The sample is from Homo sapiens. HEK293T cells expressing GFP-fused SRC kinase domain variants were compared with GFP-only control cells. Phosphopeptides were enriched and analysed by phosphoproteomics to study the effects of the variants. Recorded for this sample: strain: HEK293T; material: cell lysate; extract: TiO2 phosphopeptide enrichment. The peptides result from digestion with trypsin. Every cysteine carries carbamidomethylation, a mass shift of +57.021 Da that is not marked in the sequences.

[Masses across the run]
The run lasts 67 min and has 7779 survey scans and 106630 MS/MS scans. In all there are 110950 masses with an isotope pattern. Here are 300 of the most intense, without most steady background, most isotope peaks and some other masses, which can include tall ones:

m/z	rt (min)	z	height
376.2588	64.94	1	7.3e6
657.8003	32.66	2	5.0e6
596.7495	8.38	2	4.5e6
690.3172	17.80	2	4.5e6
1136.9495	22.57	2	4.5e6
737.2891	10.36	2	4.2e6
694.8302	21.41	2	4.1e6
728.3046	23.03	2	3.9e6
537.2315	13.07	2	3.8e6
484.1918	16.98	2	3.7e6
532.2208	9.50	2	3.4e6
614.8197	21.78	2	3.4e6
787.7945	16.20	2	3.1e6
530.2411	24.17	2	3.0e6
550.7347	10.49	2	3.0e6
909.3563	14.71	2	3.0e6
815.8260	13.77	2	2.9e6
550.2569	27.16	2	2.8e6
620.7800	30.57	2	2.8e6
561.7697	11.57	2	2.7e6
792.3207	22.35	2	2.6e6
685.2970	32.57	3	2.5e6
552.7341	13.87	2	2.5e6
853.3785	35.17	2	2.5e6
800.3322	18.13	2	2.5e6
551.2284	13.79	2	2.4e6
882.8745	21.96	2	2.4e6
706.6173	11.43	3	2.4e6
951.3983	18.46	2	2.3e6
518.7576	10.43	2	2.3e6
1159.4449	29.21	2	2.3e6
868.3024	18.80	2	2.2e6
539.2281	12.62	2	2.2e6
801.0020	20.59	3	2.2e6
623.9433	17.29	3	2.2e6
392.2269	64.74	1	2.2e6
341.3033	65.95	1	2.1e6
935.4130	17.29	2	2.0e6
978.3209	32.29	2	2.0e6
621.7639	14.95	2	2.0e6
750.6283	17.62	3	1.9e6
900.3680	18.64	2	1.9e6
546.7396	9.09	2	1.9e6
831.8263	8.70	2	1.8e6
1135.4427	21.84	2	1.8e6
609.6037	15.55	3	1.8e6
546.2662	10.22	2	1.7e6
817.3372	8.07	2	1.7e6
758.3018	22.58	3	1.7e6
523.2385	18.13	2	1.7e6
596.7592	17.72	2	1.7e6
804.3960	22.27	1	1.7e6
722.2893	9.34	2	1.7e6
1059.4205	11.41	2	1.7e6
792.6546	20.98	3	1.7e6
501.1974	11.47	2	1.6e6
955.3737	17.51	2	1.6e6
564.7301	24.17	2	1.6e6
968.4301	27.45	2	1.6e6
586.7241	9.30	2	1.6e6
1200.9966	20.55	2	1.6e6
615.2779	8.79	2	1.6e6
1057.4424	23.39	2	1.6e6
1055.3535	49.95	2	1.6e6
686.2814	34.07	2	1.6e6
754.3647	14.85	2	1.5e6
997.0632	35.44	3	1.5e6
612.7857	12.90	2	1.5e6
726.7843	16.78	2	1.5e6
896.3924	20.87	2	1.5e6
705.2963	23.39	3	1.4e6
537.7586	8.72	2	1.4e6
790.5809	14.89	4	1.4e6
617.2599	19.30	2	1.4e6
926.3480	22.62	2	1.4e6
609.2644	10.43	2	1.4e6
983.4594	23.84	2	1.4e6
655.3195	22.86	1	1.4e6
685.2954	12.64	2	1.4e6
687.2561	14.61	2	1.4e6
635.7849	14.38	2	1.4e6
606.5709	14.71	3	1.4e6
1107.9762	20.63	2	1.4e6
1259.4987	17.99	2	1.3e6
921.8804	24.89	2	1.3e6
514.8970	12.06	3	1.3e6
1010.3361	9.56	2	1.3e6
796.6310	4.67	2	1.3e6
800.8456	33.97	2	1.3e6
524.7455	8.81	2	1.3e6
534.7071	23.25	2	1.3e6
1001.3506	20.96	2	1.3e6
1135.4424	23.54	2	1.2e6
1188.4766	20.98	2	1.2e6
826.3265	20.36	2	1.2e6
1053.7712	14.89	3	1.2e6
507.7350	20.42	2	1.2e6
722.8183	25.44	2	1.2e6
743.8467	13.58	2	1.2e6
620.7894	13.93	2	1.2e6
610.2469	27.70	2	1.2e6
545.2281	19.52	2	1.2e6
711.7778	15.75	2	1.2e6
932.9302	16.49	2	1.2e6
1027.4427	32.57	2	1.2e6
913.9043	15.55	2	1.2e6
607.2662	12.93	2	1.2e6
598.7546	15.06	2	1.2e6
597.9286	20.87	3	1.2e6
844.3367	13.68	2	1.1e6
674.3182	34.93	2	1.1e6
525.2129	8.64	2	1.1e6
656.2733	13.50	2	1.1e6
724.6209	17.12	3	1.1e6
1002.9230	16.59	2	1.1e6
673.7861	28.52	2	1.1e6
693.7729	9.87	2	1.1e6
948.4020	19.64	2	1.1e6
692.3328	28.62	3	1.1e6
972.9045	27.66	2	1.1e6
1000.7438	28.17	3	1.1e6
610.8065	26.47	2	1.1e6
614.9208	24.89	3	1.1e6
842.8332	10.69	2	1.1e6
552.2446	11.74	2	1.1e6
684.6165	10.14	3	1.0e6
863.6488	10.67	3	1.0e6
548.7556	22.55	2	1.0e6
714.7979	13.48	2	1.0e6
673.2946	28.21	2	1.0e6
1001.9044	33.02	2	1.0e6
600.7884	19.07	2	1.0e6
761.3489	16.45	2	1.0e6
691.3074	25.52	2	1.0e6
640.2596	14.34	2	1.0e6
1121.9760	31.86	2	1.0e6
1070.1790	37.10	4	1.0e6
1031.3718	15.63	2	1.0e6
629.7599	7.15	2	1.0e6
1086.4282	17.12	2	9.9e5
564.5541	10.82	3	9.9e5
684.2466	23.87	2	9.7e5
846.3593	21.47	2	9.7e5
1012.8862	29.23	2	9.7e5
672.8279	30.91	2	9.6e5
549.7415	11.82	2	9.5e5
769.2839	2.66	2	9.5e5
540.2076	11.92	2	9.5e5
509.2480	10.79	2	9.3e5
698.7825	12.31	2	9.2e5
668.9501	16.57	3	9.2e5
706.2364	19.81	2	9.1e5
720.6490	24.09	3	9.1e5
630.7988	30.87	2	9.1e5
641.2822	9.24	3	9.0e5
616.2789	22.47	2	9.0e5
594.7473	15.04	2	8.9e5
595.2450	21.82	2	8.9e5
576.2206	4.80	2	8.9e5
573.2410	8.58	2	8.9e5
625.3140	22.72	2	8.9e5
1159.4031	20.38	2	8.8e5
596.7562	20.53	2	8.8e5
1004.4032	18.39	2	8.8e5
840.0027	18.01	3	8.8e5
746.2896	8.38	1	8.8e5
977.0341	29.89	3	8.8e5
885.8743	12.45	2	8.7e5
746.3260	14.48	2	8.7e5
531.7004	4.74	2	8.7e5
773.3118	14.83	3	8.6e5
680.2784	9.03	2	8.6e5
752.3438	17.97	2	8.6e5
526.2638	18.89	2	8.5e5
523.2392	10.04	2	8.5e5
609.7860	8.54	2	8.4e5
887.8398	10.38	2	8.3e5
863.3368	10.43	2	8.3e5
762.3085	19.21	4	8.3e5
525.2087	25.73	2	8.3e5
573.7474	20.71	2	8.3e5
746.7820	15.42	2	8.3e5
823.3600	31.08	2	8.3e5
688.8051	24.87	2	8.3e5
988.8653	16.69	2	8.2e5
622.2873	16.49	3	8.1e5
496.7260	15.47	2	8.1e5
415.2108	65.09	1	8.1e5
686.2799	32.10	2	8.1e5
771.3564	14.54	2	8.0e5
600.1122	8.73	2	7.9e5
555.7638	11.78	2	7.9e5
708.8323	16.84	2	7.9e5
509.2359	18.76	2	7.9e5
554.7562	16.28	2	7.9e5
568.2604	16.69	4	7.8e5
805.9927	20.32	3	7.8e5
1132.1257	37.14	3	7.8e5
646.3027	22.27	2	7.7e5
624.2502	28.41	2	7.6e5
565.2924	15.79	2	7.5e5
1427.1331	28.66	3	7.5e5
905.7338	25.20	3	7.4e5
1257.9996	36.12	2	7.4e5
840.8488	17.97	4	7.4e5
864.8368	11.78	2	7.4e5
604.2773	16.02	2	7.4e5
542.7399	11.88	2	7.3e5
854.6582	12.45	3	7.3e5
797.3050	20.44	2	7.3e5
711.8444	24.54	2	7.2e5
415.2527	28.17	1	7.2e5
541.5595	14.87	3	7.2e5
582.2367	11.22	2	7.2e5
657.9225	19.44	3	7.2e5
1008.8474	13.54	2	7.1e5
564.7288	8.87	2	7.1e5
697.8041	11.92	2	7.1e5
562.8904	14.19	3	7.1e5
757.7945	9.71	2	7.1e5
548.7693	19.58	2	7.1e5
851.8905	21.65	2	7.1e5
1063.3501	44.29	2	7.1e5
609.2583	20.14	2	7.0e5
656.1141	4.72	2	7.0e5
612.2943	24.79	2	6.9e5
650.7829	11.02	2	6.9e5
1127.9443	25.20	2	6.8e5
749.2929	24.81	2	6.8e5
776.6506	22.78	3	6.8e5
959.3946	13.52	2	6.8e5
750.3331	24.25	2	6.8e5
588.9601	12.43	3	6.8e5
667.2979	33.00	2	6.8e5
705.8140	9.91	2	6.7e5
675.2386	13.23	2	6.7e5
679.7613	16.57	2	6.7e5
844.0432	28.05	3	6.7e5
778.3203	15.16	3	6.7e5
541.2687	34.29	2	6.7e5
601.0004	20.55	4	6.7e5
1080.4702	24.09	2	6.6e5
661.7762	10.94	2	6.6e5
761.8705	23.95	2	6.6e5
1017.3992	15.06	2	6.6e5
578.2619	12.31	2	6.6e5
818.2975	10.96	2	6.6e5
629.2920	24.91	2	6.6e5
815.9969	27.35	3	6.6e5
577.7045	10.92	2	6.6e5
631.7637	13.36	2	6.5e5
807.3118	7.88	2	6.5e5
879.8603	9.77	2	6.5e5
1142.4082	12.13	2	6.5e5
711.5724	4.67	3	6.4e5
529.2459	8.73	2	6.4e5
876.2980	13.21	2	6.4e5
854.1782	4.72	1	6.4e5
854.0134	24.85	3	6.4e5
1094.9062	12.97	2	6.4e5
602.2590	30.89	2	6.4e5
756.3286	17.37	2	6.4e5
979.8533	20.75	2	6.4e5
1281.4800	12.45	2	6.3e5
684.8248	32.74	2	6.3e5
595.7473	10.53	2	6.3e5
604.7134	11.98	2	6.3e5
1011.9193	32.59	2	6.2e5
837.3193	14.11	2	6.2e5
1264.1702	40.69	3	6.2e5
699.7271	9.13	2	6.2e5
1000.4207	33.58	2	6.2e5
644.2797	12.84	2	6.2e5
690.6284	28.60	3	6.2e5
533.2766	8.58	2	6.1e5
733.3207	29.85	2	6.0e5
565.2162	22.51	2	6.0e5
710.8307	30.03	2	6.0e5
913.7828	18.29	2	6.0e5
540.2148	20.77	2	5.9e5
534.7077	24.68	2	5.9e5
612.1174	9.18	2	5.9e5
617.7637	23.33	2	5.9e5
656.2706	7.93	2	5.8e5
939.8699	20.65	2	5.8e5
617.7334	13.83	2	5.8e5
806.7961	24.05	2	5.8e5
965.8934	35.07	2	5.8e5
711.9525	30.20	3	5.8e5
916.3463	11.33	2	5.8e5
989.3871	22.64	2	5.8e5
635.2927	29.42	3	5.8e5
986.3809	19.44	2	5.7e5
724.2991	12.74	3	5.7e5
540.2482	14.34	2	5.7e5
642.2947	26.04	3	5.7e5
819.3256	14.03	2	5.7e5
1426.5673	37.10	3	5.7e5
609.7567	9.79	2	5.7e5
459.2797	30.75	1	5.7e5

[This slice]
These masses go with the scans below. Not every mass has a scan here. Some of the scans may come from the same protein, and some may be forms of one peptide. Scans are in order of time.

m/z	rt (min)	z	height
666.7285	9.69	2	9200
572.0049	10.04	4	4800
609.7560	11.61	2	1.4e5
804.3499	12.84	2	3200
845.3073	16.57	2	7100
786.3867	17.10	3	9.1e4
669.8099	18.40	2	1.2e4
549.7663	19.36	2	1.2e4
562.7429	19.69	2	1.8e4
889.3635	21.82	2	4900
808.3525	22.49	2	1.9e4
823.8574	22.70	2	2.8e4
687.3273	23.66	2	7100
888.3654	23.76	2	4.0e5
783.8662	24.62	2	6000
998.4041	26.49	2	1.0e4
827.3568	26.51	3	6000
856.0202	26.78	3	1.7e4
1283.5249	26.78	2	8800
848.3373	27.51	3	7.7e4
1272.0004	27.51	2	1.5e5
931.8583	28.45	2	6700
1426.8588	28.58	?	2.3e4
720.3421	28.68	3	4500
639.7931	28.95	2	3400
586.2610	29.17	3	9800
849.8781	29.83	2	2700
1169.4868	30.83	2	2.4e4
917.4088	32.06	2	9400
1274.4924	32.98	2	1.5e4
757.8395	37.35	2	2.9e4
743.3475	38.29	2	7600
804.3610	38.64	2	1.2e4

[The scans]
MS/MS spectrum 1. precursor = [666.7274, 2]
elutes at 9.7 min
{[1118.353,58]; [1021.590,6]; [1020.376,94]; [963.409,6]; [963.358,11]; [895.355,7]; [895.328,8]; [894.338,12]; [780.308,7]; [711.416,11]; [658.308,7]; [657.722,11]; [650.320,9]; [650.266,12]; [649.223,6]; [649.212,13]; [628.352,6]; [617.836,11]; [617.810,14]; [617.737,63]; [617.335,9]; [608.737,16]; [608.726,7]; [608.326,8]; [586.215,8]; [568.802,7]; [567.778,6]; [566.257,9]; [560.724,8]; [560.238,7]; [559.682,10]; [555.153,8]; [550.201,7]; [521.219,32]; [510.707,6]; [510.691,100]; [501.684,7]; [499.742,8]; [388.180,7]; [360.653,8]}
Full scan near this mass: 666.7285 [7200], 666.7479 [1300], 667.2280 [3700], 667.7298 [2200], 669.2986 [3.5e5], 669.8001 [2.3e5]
Fragment ions: [(521.219, "y5"), (650.266, "y6 +E"), (894.338, "y8 +DE"), (1118.353, "y10 +GS(+79.97)"), (559.682, "y10++"), (388.180, "y4-H2O"), (963.358, "y9-H3PO4"), (1020.376, "y10-H3PO4"), (510.691, "y10-H3PO4++"), (617.737, "p-H3PO4++"), (657.722, "p-H2O++")]
Proposed sequence: DVGS(+79.97)DEEDDSGK - good, 90%

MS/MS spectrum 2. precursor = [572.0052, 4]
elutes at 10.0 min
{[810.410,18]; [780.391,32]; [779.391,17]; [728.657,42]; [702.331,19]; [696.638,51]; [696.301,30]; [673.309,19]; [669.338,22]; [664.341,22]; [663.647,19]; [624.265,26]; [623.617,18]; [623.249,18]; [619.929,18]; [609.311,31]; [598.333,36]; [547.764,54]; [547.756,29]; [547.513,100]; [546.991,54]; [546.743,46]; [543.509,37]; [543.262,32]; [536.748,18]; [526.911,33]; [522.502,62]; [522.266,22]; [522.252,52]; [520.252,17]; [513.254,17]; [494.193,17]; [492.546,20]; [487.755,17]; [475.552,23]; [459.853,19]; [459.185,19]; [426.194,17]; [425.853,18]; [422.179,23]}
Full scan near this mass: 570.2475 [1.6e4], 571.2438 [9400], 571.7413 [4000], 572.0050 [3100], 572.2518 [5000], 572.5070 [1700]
Fragment ions: [(598.333, "y6"), (810.410, "y8 +PD"), (475.552, "y13+++"), (526.911, "y15+++ +PG"), (696.301, "y19+++"), (728.657, "y20+++ +P"), (546.743, "y20++++"), (609.311, "b6-H3PO4"), (422.179, "b8-H2O++"), (547.513, "p-H3PO4++++"), (546.991, "y20++++ isotope"), (547.764, "p-H3PO4++++ isotope"), (696.638, "y19+++ isotope")]
Proposed sequence: TPGRQS(+79.97)PGPGHRS(+79.97)PDSGHVAK - tentative, 55%; else T(+79.97)PGRQSPGPGHRS(+79.97)PDSGHVAK - speculative, 25%; else T(+79.97)PGRQS(+79.97)PGPGHRSPDSGHVAK - speculative, 10%
Localization is not certain.

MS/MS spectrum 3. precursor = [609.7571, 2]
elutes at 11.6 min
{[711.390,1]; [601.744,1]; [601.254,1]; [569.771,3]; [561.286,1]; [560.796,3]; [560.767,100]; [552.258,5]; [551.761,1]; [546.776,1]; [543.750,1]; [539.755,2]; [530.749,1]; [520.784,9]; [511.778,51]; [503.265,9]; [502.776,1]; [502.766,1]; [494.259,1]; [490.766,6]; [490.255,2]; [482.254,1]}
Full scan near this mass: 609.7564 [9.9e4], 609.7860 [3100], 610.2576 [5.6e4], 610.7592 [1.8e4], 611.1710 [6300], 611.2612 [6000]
Fragment ions: [(560.767, "p-H3PO4++"), (601.254, "p-NH3++")]
Proposed sequence: SGRPMAS(+79.97)GYGR - speculative, 25%; else SGRPMASGY(+79.97)GR - speculative, 20%; else S(+79.97)GRPMASGYGR - speculative, 15%
Localization is not certain.

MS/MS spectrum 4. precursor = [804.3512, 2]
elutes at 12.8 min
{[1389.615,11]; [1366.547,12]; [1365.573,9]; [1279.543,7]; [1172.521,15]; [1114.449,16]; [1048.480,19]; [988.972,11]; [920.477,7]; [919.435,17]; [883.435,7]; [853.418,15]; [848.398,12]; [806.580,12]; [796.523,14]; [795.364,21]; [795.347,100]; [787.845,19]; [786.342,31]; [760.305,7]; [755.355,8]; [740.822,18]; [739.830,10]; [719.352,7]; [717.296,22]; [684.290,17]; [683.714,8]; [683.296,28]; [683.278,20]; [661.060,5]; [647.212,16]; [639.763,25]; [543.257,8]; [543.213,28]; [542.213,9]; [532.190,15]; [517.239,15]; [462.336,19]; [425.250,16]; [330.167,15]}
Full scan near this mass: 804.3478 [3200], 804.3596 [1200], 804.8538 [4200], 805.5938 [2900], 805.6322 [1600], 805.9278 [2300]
Fragment ions: [(719.352, "y6"), (848.398, "y7 +E"), (919.435, "y8 +A"), (1048.480, "y9 +E"), (639.763, "y11++ +DD"), (1365.573, "y12 +S"), (683.278, "y12++"), (739.830, "y13++ +I"), (330.167, "b3 +EIS"), (760.305, "b7"), (542.213, "b5-H2O"), (795.347, "p-H2O++")]
Proposed sequence: EISDDEAEEEKGEK - firm, 99%

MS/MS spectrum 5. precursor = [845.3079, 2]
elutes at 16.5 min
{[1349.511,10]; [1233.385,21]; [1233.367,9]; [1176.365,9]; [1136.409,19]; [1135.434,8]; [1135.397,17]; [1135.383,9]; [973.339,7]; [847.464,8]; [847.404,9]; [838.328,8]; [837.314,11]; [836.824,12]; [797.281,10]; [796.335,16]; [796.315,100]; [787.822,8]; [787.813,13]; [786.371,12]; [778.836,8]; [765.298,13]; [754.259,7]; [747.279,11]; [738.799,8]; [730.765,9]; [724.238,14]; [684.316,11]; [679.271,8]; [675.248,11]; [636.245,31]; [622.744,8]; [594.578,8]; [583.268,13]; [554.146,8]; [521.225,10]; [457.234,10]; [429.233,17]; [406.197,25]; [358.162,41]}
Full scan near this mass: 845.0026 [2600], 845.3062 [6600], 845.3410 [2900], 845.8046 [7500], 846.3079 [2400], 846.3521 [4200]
Fragment ions: [(406.197, "y4"), (521.225, "y5 +D"), (636.245, "y6 +D"), (765.298, "y7 +E"), (1176.365, "y10 +S(+79.97)DE"), (1233.385, "y11 +G"), (724.238, "y13++ +DV"), (358.162, "b3 +IED"), (457.234, "b4 +V"), (747.279, "y7-H2O"), (1135.397, "y11-H3PO4"), (1349.511, "y13-H3PO4"), (675.248, "y13-H3PO4++"), (583.268, "b6-H3PO4"), (429.233, "a4"), (796.315, "p-H3PO4++"), (1136.409, "y11-H3PO4 isotope")]
Proposed sequence: IEDVGS(+79.97)DEEDDSGKD - firm, 99%

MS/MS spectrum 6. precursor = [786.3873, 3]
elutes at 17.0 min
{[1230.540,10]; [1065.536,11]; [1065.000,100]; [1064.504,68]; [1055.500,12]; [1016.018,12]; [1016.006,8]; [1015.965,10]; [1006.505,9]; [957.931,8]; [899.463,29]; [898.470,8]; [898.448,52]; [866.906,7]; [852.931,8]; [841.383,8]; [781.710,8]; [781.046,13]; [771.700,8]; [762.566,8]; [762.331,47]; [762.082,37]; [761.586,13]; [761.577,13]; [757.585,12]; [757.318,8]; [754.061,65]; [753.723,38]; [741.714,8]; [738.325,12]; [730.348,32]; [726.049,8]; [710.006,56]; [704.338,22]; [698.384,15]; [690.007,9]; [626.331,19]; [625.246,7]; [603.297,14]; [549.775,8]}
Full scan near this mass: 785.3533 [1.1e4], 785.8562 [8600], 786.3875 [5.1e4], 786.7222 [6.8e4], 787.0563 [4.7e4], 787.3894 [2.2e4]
Fragment ions: [(603.297, "y5"), (704.338, "y6 +T"), (898.448, "y8 +PP"), (626.331, "y11++ +PQK"), (1015.965, "y19++"), (1064.504, "y20++ +P"), (710.006, "y20+++"), (698.384, "b7"), (730.348, "b14++"), (1055.500, "b20++"), (1006.505, "b20-H3PO4++"), (753.723, "p-H3PO4+++"), (754.061, "p-H3PO4+++ isotope"), (1065.000, "y20++ isotope")]
Proposed sequence: TKPTQAAGPSS(+79.97)PQKPPTPEETK - fair, 65%; else TKPTQAAGPS(+79.97)SPQKPPTPEETK - speculative, 25%
Localization is not certain.

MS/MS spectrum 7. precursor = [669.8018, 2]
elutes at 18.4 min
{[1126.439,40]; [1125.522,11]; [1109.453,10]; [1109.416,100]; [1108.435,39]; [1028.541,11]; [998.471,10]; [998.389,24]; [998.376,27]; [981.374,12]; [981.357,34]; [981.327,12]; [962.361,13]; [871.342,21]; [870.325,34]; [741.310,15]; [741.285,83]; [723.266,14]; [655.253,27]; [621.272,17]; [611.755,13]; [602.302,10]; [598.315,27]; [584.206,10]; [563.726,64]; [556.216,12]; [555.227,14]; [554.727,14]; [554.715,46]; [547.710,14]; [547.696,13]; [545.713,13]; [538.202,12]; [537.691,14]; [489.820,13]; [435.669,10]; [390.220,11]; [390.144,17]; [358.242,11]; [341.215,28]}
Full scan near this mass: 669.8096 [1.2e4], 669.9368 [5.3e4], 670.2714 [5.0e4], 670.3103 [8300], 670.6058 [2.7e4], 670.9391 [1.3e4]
Fragment ions: [(390.144, "y2 +Y(+79.97)K"), (741.285, "y5 +SYT"), (870.325, "y6 +E"), (435.669, "y6++"), (998.389, "y7 +Q"), (1126.439, "y8 +Q"), (563.726, "y8++"), (341.215, "b3 +VIQ"), (598.315, "b5 +QE"), (723.266, "y5-H2O"), (981.357, "y7-NH3"), (1108.435, "y8-H2O"), (1109.416, "y8-NH3"), (554.727, "y8-H2O++"), (611.755, "y9-NH3++"), (555.227, "y8-H2O++ isotope")]
Proposed sequence: VIQQESYTY(+79.97)K - fair, 65%; else VIQQESY(+79.97)TYK - speculative, 30%
Localization is not certain.

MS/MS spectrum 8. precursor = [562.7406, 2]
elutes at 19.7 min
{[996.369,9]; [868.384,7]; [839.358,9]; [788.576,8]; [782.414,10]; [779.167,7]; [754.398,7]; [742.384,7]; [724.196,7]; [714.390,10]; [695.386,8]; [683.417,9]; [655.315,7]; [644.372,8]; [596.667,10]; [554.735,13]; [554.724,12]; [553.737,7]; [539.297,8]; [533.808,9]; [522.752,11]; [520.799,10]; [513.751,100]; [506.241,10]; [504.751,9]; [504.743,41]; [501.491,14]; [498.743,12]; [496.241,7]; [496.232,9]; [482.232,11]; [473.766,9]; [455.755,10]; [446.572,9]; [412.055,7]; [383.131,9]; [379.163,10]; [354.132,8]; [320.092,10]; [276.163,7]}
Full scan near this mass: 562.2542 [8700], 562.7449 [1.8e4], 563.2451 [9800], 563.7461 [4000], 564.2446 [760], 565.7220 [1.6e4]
Fragment ions: [(655.315, "y5"), (996.369, "y8 +S(+79.97)SS"), (383.131, "b3 +KS(+79.97)S"), (724.196, "b6 +SSS(+79.97)"), (644.372, "y6-H3PO4"), (513.751, "p-H3PO4++"), (553.737, "p-H2O++")]
Proposed sequence: KS(+79.97)SSSS(+79.97)LLR - speculative, 25%; else KSS(+79.97)SSS(+79.97)LLR - speculative, 20%; else KS(+79.97)SSS(+79.97)SLLR - speculative, 20%; else KSS(+79.97)SS(+79.97)SLLR - speculative, 15%
Localization is not certain.

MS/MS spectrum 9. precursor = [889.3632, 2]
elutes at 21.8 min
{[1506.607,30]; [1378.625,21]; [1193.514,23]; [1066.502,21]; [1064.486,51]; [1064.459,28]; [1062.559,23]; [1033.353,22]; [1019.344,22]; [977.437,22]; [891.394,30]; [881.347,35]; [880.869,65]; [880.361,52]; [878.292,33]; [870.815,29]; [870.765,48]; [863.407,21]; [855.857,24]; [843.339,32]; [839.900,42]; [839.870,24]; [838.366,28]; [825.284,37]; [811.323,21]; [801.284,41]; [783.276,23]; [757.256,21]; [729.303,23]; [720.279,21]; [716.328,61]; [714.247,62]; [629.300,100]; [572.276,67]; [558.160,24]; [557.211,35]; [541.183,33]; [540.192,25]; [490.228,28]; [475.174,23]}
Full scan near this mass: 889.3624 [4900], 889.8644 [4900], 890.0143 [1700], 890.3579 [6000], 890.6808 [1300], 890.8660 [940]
Fragment ions: [(572.276, "y5"), (629.300, "y6 +G"), (716.328, "y7 +S"), (863.407, "y8 +F"), (977.437, "y10 +GG"), (1064.486, "y11 +S"), (1193.514, "y12 +E"), (1378.625, "y14 +GQ"), (811.323, "y15++ +Y(+79.97)"), (714.247, "b6"), (801.284, "b7 +S"), (783.276, "b7-H2O"), (880.361, "p-H2O++"), (558.160, "Y(+79.97)GQE internal"), (880.869, "p-H2O++ isotope")]
Proposed sequence: GVY(+79.97)GQESGGFSGPGENR - firm, 99%

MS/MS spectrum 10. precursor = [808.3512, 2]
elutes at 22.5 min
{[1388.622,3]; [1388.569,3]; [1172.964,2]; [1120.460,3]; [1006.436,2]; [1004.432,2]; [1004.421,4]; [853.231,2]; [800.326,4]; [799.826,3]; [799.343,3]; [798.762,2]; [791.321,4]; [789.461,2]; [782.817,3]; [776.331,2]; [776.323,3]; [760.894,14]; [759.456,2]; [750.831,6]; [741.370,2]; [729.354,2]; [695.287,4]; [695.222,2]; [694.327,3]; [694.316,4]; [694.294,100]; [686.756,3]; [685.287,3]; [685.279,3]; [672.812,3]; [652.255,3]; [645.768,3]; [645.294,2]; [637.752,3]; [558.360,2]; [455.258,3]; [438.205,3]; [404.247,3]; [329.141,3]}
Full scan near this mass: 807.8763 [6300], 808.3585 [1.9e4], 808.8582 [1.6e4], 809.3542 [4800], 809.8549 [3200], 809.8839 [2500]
Fragment ions: [(404.247, "y3 +EKK"), (776.323, "y5 +EY(+79.97)"), (1004.432, "y7 +ID"), (645.768, "y10++ +NGD"), (694.294, "y11++ +P"), (750.831, "y12++ +L"), (685.287, "y11-H2O++"), (799.343, "p-H2O++"), (799.826, "p-NH3++"), (800.326, "p-NH3++ isotope")]
Proposed sequence: DLPNGDIDEY(+79.97)EKK - firm, 99%

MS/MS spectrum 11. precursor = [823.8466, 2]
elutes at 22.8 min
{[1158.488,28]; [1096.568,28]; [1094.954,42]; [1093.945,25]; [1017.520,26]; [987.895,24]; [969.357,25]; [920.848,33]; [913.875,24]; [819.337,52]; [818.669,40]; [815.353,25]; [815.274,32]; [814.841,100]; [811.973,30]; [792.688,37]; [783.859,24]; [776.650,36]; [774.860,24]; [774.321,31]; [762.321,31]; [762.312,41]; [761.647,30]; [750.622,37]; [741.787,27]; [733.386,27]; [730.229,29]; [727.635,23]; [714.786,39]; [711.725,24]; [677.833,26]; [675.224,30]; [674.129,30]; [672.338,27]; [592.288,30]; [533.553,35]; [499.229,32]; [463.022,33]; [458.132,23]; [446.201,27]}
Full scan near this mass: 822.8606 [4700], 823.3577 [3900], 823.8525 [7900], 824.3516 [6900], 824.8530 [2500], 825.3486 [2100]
Fragment ions: [(1158.488, "b9"), (741.787, "b11-H2O++"), (774.860, "p-H3PO4++"), (814.841, "p-H2O++")]
Proposed sequence: RTQIVYS(+79.97)DDVY(+79.97)K - speculative, 20%; else RT(+79.97)QIVYSDDVY(+79.97)K - speculative, 20%; else RTQIVY(+79.97)SDDVY(+79.97)K - speculative, 10%
Localization is not certain.

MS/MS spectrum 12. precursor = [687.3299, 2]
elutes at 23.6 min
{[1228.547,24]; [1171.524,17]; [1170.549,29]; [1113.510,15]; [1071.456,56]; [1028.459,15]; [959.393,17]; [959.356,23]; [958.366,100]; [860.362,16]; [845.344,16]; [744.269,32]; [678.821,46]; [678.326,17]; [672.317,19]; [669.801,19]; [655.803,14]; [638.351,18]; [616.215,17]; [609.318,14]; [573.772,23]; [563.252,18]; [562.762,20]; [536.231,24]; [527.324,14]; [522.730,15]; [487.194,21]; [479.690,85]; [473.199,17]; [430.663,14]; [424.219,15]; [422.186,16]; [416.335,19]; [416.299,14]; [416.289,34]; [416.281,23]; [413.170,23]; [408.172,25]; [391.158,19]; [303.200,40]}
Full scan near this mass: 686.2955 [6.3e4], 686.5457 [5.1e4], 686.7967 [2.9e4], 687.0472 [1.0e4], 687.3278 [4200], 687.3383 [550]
Fragment ions: [(303.200, "y3 +VGK"), (416.289, "y4 +L"), (616.215, "b4"), (744.269, "b5 +Q"), (958.366, "b7 +VD"), (479.690, "b7++"), (1071.456, "b8 +L"), (536.231, "b8++"), (413.170, "b6-H2O++"), (678.326, "p-H2O++"), (678.821, "p-NH3++")]
Proposed sequence: SRY(+79.97)EQVDLVGK - good, 90%

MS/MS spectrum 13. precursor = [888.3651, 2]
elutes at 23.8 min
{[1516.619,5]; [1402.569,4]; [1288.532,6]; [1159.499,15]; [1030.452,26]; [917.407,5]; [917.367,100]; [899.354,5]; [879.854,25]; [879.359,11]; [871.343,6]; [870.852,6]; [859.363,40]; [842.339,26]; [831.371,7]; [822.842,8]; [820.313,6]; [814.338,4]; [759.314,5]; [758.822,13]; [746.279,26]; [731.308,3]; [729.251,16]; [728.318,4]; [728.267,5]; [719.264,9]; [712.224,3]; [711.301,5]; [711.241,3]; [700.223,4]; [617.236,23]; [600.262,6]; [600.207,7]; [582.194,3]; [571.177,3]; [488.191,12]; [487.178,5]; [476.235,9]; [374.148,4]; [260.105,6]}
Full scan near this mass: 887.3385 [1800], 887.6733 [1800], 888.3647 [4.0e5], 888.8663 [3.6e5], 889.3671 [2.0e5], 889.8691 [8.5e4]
Fragment ions: [(476.235, "y4"), (719.264, "y5 +Y(+79.97)"), (820.313, "y6 +T"), (917.367, "y7 +P"), (1030.452, "y8 +L"), (1159.499, "y9 +E"), (1288.532, "y10 +E"), (1402.569, "y11 +N"), (1516.619, "y12 +N"), (758.822, "y12++"), (822.842, "y13++ +Q"), (260.105, "b2 +MQ"), (374.148, "b3 +N"), (488.191, "b4 +N"), (617.236, "b5 +E"), (746.279, "b6 +E"), (859.363, "b7 +L"), (899.354, "y7-H2O"), (814.338, "y13-NH3++"), (600.207, "b5-NH3"), (728.267, "b6-H2O"), (729.251, "b6-NH3"), (842.339, "b7-NH3"), (831.371, "a7"), (879.359, "p-H2O++"), (879.854, "p-NH3++"), (487.178, "NNEE internal"), (571.177, "PTY(+79.97)E internal"), (700.223, "PTY(+79.97)EE internal")]
Proposed sequence: MQNNEELPTY(+79.97)EEAK - firm, 99%

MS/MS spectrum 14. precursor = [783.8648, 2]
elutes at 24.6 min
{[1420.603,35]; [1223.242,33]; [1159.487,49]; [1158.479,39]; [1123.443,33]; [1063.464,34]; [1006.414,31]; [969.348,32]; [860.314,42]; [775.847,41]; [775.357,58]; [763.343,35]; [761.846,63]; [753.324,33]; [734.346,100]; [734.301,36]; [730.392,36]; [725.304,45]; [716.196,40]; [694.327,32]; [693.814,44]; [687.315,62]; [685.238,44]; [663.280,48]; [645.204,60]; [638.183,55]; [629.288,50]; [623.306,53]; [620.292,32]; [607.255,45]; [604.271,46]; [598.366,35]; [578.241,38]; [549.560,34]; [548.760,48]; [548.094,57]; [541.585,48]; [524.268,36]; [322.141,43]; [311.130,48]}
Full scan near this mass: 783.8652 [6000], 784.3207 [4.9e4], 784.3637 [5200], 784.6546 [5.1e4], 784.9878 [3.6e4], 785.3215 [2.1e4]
Fragment ions: [(524.268, "y4"), (969.348, "y7 +Y(+79.97)SD"), (598.366, "b5"), (1158.479, "b9"), (629.288, "b10++ +V"), (1420.603, "b11 +Y"), (775.357, "p-NH3++"), (1159.487, "b9 isotope")]
Proposed sequence: RTQIVY(+79.97)SDDVYK - good, 90%

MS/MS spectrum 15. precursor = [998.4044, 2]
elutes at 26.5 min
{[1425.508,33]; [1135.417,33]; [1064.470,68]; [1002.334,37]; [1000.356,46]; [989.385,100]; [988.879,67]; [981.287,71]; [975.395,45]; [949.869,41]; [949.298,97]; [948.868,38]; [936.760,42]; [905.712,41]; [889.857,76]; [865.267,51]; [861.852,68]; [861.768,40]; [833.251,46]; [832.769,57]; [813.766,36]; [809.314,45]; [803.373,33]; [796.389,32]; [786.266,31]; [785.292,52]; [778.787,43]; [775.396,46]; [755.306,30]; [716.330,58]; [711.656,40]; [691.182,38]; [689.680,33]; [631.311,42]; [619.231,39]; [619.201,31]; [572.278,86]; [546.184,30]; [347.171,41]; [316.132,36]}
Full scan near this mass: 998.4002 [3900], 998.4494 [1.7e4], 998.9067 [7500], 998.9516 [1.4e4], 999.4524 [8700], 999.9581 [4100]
Fragment ions: [(572.278, "y5"), (716.330, "y7 +SG"), (1064.470, "y11"), (786.266, "b7-NH3"), (1002.334, "b9-NH3"), (989.385, "p-H2O++")]
Proposed sequence: S(+79.97)MGVYGQESGGFSGPGENR - tentative, 40%; else SMGVY(+79.97)GQESGGFSGPGENR - speculative, 15%
Localization is not certain.

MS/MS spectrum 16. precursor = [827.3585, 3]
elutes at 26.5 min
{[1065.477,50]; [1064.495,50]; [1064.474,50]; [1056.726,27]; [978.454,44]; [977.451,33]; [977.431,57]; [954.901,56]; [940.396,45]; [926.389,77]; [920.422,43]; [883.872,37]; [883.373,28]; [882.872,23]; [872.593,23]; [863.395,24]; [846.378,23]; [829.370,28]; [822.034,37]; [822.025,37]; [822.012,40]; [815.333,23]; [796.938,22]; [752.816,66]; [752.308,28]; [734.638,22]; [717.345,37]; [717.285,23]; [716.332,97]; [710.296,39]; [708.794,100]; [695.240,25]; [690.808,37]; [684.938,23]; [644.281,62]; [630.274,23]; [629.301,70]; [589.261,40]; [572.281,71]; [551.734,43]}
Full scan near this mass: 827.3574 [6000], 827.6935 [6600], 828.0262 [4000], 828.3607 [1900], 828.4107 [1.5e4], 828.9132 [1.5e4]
Against scan 9, this peptide measures about 702.34 Da heavier. Recurring here: scan 9's y5, y6, y7, y8, y10 and y11.
Fragment ions: [(572.281, "y5"), (629.301, "y6 +G"), (716.332, "y7 +S"), (863.395, "y8 +F"), (920.422, "y9 +G"), (977.451, "y10 +G"), (1064.474, "y11 +S"), (551.734, "b10++"), (644.281, "b12++ +GQ"), (708.794, "b13++ +E"), (752.308, "b14++ +S"), (882.872, "b17++ +GGF"), (926.389, "b18++ +S"), (954.901, "b19++ +G"), (846.378, "y8-NH3"), (883.373, "b17++ isotope"), (883.872, "b17++ 2nd isotope"), (1065.477, "y11 isotope")]
Proposed sequence: QDHPSSMGVYGQESGGFSGPGENR - good, 90%

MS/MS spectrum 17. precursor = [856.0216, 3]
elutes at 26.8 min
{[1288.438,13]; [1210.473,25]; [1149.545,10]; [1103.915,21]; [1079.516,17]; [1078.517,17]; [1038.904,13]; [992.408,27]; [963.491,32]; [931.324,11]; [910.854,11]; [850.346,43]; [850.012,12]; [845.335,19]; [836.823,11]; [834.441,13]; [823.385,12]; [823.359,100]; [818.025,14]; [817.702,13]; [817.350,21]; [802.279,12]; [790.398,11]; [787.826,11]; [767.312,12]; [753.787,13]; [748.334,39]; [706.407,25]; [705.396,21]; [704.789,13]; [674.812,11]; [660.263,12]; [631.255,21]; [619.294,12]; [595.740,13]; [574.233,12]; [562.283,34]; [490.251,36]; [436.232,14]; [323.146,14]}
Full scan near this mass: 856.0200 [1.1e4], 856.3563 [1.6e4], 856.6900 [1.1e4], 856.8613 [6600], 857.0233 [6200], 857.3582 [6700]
Fragment ions: [(562.283, "y5"), (790.398, "y7 +EV"), (574.233, "y9++ +NY(+79.97)"), (631.255, "y10++ +N"), (704.789, "y11++ +F"), (767.312, "b13++"), (1210.473, "b20++"), (823.385, "b7-H2O"), (823.359, "p-H3PO4+++"), (850.012, "p-H2O+++"), (850.346, "p-NH3+++")]
Proposed sequence: KLDPEEEDDSFNNY(+79.97)EVQSEAK - good, 90%

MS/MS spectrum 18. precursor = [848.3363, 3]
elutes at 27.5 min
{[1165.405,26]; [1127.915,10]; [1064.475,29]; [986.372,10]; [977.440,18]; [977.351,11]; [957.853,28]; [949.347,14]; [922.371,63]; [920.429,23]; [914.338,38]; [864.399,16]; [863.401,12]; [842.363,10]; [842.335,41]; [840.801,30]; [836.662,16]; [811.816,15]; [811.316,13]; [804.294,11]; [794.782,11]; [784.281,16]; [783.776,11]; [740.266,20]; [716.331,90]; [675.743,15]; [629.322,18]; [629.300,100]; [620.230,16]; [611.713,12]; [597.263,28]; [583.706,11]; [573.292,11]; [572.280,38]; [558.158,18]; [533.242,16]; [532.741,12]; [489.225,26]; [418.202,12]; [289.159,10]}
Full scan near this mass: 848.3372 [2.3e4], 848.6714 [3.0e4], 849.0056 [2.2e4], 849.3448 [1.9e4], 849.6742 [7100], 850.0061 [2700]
Relative to scan 16, this peptide measures about 62.93 Da heavier. Shared peaks include scan 16's y5, y6, y7, y8, y9, y10 and y11. Moved by the same mass, divided by the ion's charge: scan 16's b12++ to 675.743, b13++ to 740.266, b14++ to 783.776, b17++ to 914.338, b18++ to 957.853.
Fragment ions: [(289.159, "y2 +NR"), (418.202, "y3 +E"), (572.280, "y5 +PG"), (629.300, "y6 +G"), (716.331, "y7 +S"), (863.401, "y8 +F"), (920.429, "y9 +G"), (977.440, "y10 +G"), (489.225, "y10++"), (1064.475, "y11 +S"), (532.741, "y11++"), (597.263, "y12++ +E"), (811.316, "y15++ +Y(+79.97)GQ"), (922.371, "b9"), (1165.405, "b10 +Y(+79.97)"), (611.713, "b11++ +G"), (675.743, "b12++ +Q"), (740.266, "b13++ +E"), (783.776, "b14++ +S"), (840.801, "b16++ +GG"), (914.338, "b17++ +F"), (957.853, "b18++ +S"), (986.372, "b19++ +G"), (1127.915, "b22++ +PGE"), (949.347, "b18-NH3++"), (977.351, "b19-H2O++"), (842.335, "p-H2O+++"), (558.158, "Y(+79.97)GQE internal"), (784.281, "b14++ isotope"), (811.816, "y15++ isotope")]
Proposed sequence: (-17.03)-QDHPSSMGVY(+79.97)GQESGGFSGPGENR - firm, 99%

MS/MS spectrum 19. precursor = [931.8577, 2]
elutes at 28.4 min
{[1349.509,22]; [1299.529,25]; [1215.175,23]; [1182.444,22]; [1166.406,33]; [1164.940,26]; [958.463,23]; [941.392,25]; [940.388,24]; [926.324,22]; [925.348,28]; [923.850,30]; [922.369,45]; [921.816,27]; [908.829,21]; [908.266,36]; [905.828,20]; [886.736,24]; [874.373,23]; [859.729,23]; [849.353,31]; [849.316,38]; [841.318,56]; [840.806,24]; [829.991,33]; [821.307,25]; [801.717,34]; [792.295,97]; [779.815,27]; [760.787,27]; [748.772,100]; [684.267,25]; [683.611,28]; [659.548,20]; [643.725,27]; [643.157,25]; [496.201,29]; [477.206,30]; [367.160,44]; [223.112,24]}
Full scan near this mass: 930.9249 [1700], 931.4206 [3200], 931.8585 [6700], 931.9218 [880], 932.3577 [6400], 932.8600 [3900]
Fragment ions: [(223.112, "y2 +GF"), (367.160, "y4 +SG"), (496.201, "y5 +E"), (1182.444, "b10"), (684.267, "b12++ +GQ"), (748.772, "b13++ +E"), (792.295, "b14++ +S"), (849.316, "b16++ +GG"), (922.369, "b9-NH3"), (1349.509, "b12-H2O"), (840.806, "b16-NH3++")]
Proposed sequence: QDHPSSMGVY(+79.97)GQESGGF - fair, 80%

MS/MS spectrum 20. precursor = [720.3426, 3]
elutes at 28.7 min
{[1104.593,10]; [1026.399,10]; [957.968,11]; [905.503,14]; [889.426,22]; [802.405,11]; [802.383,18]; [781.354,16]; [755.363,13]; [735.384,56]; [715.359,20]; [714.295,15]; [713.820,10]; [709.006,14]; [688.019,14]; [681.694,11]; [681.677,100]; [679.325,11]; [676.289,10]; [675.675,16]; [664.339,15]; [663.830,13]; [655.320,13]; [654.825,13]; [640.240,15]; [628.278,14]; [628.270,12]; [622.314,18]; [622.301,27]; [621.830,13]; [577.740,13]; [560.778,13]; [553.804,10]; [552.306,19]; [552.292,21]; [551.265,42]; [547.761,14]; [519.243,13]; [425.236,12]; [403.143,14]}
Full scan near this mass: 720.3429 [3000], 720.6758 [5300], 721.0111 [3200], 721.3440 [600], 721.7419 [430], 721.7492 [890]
Fragment ions: [(551.265, "y5"), (622.301, "y6 +A"), (735.384, "y7 +L"), (905.503, "y9 +GI"), (552.306, "y11++ +PT"), (679.325, "y13++ +SS(+79.97)"), (715.359, "b7"), (802.405, "b8 +S"), (889.426, "b9 +S"), (713.820, "y14-H2O++"), (663.830, "b14-H3PO4++"), (957.968, "b20-H3PO4++"), (403.143, "EADS internal")]
Proposed sequence: KVTAEADSSS(+79.97)PTGILATSESK - fair, 80%

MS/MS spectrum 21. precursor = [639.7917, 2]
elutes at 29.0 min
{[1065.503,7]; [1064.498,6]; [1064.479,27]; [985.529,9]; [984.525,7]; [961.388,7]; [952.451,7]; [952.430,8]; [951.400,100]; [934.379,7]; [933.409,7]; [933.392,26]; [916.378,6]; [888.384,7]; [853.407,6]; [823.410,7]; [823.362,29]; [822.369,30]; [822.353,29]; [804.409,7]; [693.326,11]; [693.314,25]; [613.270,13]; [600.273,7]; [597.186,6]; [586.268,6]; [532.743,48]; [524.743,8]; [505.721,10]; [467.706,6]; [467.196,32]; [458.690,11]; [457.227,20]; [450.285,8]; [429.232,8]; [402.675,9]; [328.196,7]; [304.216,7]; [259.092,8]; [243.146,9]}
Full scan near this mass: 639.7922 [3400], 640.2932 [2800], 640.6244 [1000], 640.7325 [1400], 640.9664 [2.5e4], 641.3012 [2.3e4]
Fragment ions: [(822.353, "y6"), (951.400, "y7 +E"), (1064.479, "y8 +L"), (532.743, "y8++"), (457.227, "b4"), (823.362, "b7 +KS(+79.97)A"), (402.675, "y6-H2O++"), (933.392, "y7-H2O"), (467.196, "y7-H2O++"), (429.232, "a4")]
Proposed sequence: VDLEKS(+79.97)AKT(+79.97)K - good, 90%

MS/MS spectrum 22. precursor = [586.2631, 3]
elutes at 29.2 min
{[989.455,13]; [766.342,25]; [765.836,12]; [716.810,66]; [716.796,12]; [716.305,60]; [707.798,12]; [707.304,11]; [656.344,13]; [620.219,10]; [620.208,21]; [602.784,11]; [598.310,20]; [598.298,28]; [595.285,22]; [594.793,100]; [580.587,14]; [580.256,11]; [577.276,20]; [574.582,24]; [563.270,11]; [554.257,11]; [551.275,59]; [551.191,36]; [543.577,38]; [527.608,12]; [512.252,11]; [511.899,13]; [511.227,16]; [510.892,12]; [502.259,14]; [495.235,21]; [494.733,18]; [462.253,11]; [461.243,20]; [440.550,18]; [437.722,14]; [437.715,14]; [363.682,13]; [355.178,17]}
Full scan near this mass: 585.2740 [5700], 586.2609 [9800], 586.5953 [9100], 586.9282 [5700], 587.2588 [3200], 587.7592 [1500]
Fragment ions: [(461.243, "y5"), (598.310, "y6 +H"), (363.682, "y7++ +Q"), (494.733, "y9++ +DF"), (551.275, "y10++ +L"), (594.793, "y11++ +S"), (716.305, "y12++ +Y(+79.97)"), (765.836, "y13++ +V"), (510.892, "y13+++"), (355.178, "y7-NH3++"), (707.304, "y12-H2O++"), (707.798, "y12-NH3++"), (551.191, "b4-H2O"), (580.256, "p-H2O+++"), (580.587, "p-NH3+++"), (495.235, "y9++ isotope"), (511.227, "y13+++ isotope"), (716.810, "y12++ isotope")]
Proposed sequence: EPVY(+79.97)SLDFQHGTAGR - firm, 99%

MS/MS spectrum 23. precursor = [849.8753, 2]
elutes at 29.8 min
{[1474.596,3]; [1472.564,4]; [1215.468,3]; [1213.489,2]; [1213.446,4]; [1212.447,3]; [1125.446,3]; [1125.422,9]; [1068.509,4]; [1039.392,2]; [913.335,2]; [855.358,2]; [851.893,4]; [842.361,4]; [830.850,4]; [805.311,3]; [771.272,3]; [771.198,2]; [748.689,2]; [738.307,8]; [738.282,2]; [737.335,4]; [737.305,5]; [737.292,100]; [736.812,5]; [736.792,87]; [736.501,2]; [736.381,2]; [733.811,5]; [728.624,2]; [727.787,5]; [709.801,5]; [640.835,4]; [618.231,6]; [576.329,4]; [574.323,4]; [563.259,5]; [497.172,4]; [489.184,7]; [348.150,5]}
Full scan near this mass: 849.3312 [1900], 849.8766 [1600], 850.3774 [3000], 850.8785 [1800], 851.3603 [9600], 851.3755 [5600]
Fragment ions: [(489.184, "y3 +AY(+79.97)R"), (618.231, "y4 +E"), (1125.422, "y8"), (1212.447, "y9 +S"), (1472.564, "y11 +PY"), (736.792, "y11++"), (574.323, "b5"), (727.787, "y11-H2O++"), (737.292, "y11++ isotope"), (1213.446, "y9 isotope")]
Proposed sequence: IIPYSSQYEEAY(+79.97)R - good, 90%

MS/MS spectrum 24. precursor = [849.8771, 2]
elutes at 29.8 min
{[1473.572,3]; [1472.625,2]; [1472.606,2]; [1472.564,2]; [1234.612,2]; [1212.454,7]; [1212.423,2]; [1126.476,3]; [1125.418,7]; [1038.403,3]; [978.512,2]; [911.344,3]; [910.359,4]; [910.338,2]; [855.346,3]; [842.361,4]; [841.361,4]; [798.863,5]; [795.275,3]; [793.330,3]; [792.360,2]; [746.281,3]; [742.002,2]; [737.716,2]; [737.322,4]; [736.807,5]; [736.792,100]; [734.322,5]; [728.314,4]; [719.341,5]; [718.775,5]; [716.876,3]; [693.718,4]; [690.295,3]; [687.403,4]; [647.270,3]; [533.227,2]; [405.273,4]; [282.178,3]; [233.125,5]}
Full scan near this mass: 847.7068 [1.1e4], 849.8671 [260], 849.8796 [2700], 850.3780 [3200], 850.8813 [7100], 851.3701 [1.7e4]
Same precursor as scan 23 and at about the same time. A modification may sit on another residue here, which would move the fragments between the two sites. Recurring here: that scan's y8, y9, y11 and y11++.
Fragment ions: [(910.338, "y6"), (1038.403, "y7 +Q"), (1125.418, "y8 +S"), (1212.454, "y9 +S"), (1472.564, "y11 +PY"), (736.792, "y11++"), (793.330, "y12++ +I"), (841.361, "p-NH3++"), (1473.572, "y11 isotope")]
Proposed sequence: IIPYSSQY(+79.97)EEAYR - tentative, 60%; else IIPYSSQYEEAY(+79.97)R - tentative, 40%
Localization is not certain.

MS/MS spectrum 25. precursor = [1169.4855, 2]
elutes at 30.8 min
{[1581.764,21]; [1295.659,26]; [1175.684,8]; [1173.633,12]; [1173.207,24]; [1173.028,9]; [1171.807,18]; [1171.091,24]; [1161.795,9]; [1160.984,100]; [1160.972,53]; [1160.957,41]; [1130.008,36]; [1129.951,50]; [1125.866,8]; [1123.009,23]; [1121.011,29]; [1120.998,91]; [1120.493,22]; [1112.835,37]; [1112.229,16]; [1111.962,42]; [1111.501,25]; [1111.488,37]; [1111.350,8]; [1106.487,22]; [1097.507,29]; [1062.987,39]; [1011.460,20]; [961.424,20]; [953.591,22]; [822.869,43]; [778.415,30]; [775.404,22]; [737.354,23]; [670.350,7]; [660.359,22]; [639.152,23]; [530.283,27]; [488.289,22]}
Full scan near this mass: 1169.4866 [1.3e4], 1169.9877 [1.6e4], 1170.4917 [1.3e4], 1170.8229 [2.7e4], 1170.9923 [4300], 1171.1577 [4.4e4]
Fragment ions: [(488.289, "y4"), (660.359, "y6 +TA"), (775.404, "y7 +D"), (1111.962, "y19++"), (530.283, "b5"), (1062.987, "y19-H3PO4++"), (1120.493, "p-H3PO4++"), (1160.972, "p-NH3++")]
Proposed sequence: DTTVISHS(+79.97)PNTSY(+79.97)DTALEAR - tentative, 40%; else DTTVISHS(+79.97)PNTS(+79.97)YDTALEAR - speculative, 15%; else DTTVIS(+79.97)HS(+79.97)PNTSYDTALEAR - speculative, 15%; else DTTVISHS(+79.97)PNT(+79.97)SYDTALEAR - speculative, 5%
Localization is not certain.

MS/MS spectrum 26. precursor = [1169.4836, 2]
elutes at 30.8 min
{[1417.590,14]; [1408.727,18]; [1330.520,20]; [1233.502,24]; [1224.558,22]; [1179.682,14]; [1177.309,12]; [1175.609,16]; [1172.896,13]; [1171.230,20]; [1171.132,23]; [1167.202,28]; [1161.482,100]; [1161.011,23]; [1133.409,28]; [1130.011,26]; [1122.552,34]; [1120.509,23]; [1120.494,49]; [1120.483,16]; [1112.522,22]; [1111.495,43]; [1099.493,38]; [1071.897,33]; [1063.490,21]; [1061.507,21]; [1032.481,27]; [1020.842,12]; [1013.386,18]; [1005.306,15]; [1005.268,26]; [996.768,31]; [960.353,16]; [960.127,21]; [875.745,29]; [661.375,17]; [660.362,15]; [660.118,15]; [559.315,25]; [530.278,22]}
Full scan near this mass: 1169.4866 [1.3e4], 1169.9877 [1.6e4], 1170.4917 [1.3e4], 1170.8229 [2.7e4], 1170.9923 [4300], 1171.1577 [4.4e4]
Fragment ions: [(559.315, "y5"), (660.362, "y6 +T"), (1417.590, "y12"), (530.278, "b5"), (1233.502, "b11"), (1120.494, "p-H3PO4++")]
Proposed sequence: DTTVISHS(+79.97)PNTSY(+79.97)DTALEAR - fair, 70%; else DTTVISHS(+79.97)PNTS(+79.97)YDTALEAR - speculative, 10%
Localization is not certain.

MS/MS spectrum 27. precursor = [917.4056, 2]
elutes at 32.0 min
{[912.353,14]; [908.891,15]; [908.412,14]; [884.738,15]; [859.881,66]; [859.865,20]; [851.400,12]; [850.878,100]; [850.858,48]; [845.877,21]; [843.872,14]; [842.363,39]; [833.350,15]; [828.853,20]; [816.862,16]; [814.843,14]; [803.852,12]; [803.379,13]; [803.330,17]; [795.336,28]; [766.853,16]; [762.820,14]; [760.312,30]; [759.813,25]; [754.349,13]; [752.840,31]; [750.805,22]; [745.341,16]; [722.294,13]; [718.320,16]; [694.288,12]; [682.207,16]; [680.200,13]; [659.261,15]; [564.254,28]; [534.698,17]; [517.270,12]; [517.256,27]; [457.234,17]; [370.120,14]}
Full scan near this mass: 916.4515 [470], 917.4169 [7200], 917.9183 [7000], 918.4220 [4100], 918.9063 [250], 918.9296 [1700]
Fragment ions: [(517.256, "y6"), (752.840, "y15++"), (816.862, "y16++ +Q"), (564.254, "b5"), (759.813, "b15++"), (803.330, "b16++ +S"), (859.865, "b17++ +L"), (694.288, "b13-NH3++"), (722.294, "b14-H2O++"), (750.805, "b15-H2O++"), (754.349, "b16-H3PO4++"), (850.858, "b17-H2O++"), (908.412, "p-H2O++"), (908.891, "p-NH3++"), (760.312, "b15++ isotope")]
Proposed sequence: NSQPHS(+79.97)PTSSLTSGGSLP - tentative, 45%; else NSQPHSPTS(+79.97)SLTSGGSLP - speculative, 10%; else NSQPHSPTSS(+79.97)LTSGGSLP - speculative, 10%
Localization is not certain.

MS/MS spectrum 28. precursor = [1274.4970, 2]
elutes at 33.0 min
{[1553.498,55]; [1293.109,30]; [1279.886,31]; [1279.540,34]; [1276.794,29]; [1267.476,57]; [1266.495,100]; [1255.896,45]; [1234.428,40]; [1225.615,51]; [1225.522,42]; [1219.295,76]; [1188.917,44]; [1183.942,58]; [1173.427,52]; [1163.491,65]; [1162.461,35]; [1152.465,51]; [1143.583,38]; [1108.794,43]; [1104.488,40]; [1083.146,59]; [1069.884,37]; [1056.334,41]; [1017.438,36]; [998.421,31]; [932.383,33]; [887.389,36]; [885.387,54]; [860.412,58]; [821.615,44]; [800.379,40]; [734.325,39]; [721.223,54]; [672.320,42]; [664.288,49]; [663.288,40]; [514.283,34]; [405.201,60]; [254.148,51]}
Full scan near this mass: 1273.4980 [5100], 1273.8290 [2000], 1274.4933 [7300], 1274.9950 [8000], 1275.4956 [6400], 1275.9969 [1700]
Fragment ions: [(405.201, "y3 +EEK"), (663.288, "y5 +EE"), (734.325, "y6 +A"), (800.379, "b7"), (932.383, "y8-H3PO4"), (1173.427, "y19-H2O++"), (1225.522, "p-H3PO4++")]
Proposed sequence: LADLEEESESWDNS(+79.97)EAEEEEK - fair, 80%; else LADLEEESES(+79.97)WDNSEAEEEEK - speculative, 10%
Localization is not certain.

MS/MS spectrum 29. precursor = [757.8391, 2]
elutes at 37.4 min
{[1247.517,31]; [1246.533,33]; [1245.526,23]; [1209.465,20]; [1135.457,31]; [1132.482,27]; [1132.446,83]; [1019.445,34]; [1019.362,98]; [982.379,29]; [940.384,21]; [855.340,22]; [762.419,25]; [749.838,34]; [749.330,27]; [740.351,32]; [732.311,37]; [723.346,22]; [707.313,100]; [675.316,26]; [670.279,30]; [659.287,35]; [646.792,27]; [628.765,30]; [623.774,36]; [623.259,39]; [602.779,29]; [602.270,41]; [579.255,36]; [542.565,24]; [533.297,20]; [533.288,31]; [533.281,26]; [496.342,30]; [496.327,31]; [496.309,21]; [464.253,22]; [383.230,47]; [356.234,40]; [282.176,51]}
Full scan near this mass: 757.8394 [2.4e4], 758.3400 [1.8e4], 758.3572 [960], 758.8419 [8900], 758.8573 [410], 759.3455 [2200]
Fragment ions: [(1019.362, "y7"), (1132.446, "y8 +L"), (1245.526, "y9 +I"), (623.259, "y9++"), (707.313, "y11++ +PA"), (383.230, "b4"), (496.309, "b5 +L"), (1209.465, "b10-H2O"), (749.330, "p-NH3++"), (749.838, "p-NH3++ isotope"), (1246.533, "y9 isotope")]
Proposed sequence: TPAILY(+79.97)TY(+79.97)SGLR - tentative, 60%; else TPAILY(+79.97)T(+79.97)YSGLR - speculative, 10%; else TPAILYT(+79.97)Y(+79.97)SGLR - speculative, 5%; else TPAILY(+79.97)TYS(+79.97)GLR - speculative, 5%
Localization is not certain.

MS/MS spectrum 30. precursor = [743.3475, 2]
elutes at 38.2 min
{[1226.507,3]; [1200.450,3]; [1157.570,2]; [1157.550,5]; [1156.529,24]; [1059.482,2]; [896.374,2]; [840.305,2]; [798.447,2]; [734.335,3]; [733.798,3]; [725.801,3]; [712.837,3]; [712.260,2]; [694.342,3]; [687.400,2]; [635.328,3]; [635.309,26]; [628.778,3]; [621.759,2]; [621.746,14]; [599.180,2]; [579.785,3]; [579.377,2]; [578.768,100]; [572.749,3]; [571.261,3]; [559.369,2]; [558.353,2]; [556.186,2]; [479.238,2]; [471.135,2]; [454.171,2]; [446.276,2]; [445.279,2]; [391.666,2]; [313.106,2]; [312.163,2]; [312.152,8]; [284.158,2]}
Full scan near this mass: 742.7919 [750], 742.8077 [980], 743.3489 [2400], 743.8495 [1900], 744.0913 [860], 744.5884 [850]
Fragment ions: [(445.279, "y4"), (558.353, "y5 +L"), (687.400, "y6 +E"), (1059.482, "y8 +Y(+79.97)E"), (1156.529, "y9 +P"), (578.768, "y9++"), (635.309, "y10++ +L"), (1226.507, "b10"), (798.447, "y7-H2O"), (312.152, "b3-H2O"), (734.335, "p-H2O++"), (454.171, "LPY(+79.97) internal"), (712.260, "PY(+79.97)EEL internal")]
Proposed sequence: DTLPY(+79.97)EELQGLK - firm, 99%

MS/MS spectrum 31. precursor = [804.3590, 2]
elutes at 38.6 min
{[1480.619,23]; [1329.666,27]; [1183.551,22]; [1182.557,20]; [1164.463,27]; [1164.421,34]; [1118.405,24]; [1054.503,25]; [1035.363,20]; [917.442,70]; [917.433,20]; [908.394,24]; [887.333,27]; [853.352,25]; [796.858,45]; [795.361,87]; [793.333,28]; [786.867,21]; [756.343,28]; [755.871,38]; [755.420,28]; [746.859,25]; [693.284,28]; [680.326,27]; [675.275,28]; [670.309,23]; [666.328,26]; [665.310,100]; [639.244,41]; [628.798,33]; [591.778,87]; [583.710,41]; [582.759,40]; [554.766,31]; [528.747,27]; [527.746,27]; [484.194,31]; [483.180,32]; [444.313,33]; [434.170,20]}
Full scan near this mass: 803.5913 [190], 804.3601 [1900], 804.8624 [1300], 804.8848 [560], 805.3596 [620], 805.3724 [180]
Fragment ions: [(444.313, "y4"), (917.442, "y7 +TY(+79.97)E"), (1054.503, "y8 +H"), (527.746, "y8++"), (1182.557, "y10 +GA"), (591.778, "y10++"), (665.310, "y11++ +F"), (746.859, "y12++ +Y"), (483.180, "b4"), (1035.363, "b8"), (1164.421, "b9 +E"), (639.244, "b10++ +L"), (554.766, "y9-NH3++"), (795.361, "p-H2O++"), (1183.551, "y10 isotope")]
Proposed sequence: DYFGAHTY(+79.97)ELLAK - good, 95%

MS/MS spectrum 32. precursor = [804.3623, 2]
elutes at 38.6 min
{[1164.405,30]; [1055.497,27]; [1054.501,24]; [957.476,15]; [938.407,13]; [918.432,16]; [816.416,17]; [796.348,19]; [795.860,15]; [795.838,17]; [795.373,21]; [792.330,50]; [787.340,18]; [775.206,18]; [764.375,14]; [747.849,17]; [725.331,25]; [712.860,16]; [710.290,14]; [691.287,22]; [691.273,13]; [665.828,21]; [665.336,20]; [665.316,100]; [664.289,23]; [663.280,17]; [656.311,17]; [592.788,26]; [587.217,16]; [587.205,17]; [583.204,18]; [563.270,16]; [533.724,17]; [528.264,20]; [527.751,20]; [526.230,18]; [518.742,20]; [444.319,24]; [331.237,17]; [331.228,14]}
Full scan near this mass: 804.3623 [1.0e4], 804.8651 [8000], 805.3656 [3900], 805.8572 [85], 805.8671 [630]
The same precursor as scan 31 and at about the same time. Shared peaks include scan 31's b9, y4, y8, y8++ and y11++.
Fragment ions: [(331.237, "y3 +LAK"), (444.319, "y4 +L"), (1054.501, "y8"), (527.751, "y8++"), (563.270, "y9++ +A"), (665.316, "y11++ +FG"), (691.287, "b6"), (792.330, "b7 +T"), (1164.405, "b9 +Y(+79.97)E"), (518.742, "y8-H2O++"), (656.311, "y11-H2O++"), (795.838, "p-NH3++"), (1055.497, "y8 isotope")]
Proposed sequence: DYFGAHTY(+79.97)ELLAK - firm, 98%

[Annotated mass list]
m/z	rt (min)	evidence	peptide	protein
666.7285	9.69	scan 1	DVGS(+79.97)DEEDDSGK	HSP90AB1 (or a close relative)
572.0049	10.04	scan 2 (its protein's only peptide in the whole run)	TPGRQS(+79.97)PGPGHRS(+79.97)PDSGHVAK (site uncertain)	AXIN1 (rests on one peptide)
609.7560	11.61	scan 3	SGRPMAS(+79.97)GYGR (only a guess)	AKAP8L, if the peptide is right
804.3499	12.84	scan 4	EISDDEAEEEKGEK	HSP90AB1 (or a close relative)
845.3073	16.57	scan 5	IEDVGS(+79.97)DEEDDSGKD	HSP90AB1 (or a close relative)
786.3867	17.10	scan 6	TKPTQAAGPSS(+79.97)PQKPPTPEETK (site uncertain)	XRCC1
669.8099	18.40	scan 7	VIQQESYTY(+79.97)K (site uncertain)	EIF3E
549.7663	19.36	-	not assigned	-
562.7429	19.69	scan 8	KS(+79.97)SSSS(+79.97)LLR (only a guess)	TMEM237, if the peptide is right
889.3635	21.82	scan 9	GVY(+79.97)GQESGGFSGPGENR	EWSR1
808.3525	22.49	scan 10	DLPNGDIDEY(+79.97)EKK	DDX50
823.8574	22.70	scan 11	RTQIVYS(+79.97)DDVY(+79.97)K (only a guess)	NELFE, if the peptide is right
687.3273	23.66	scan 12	SRY(+79.97)EQVDLVGK	DDX50
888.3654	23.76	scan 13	MQNNEELPTY(+79.97)EEAK	AMOT
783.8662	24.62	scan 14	RTQIVY(+79.97)SDDVYK	NELFE
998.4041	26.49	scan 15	S(+79.97)MGVYGQESGGFSGPGENR (only a guess)	EWSR1, if the peptide is right
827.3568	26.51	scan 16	QDHPSSMGVYGQESGGFSGPGENR	EWSR1
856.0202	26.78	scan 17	KLDPEEEDDSFNNY(+79.97)EVQSEAK	CABIN1
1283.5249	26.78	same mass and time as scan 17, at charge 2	KLDPEEEDDSFNNY(+79.97)EVQSEAK	CABIN1
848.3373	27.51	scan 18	(-17.03)-QDHPSSMGVY(+79.97)GQESGGFSGPGENR	EWSR1
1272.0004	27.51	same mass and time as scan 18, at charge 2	(-17.03)-QDHPSSMGVY(+79.97)GQESGGFSGPGENR	EWSR1
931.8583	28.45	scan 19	QDHPSSMGVY(+79.97)GQESGGF (uncertain)	EWSR1, if the peptide is right
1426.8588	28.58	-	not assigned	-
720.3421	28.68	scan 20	KVTAEADSSS(+79.97)PTGILATSESK (uncertain)	SHTN1, if the peptide is right
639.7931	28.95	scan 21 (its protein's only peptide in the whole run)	VDLEKS(+79.97)AKT(+79.97)K	ASPH (rests on one peptide)
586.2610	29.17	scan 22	EPVY(+79.97)SLDFQHGTAGR	CHAF1B
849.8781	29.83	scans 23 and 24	IIPYSSQYEEAY(+79.97)R	FLCN
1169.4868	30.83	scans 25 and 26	DTTVISHS(+79.97)PNTSY(+79.97)DTALEAR (uncertain)	AMOT, if the peptide is right
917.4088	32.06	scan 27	NSQPHS(+79.97)PTSSLTSGGSLP (only a guess)	AMOT, if the peptide is right
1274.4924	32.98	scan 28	LADLEEESESWDNS(+79.97)EAEEEEK (site uncertain)	FLCN
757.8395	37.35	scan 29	TPAILY(+79.97)TY(+79.97)SGLR (uncertain)	CPSF7, if the peptide is right
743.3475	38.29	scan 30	DTLPY(+79.97)EELQGLK	NEK9
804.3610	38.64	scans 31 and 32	DYFGAHTY(+79.97)ELLAK	PGD

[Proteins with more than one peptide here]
- Scans 1, 4 and 5: 3 peptides of Heat shock protein HSP 90-beta (HSP90AB1, P08238). These scans cover residues 224-237 and 250-264 of its 724 residues. Each could also come from a close relative.
- Scans 9, 16 and 18: 2 peptides of RNA-binding protein EWS (EWSR1, Q01844). These scans cover residues 269-292 of its 656 residues. Scans 15 and 19 may belong here too.
- Scans 10 and 12: 2 peptides of ATP-dependent RNA helicase DDX50 (DDX50, Q9BQ39). These scans cover residues 95-107 and 343-353 of its 737 residues.
- Scans 23, 24 and 28: 2 peptides of Folliculin (FLCN, Q8NFG4). These scans cover residues 289-309 and 402-414 of its 579 residues.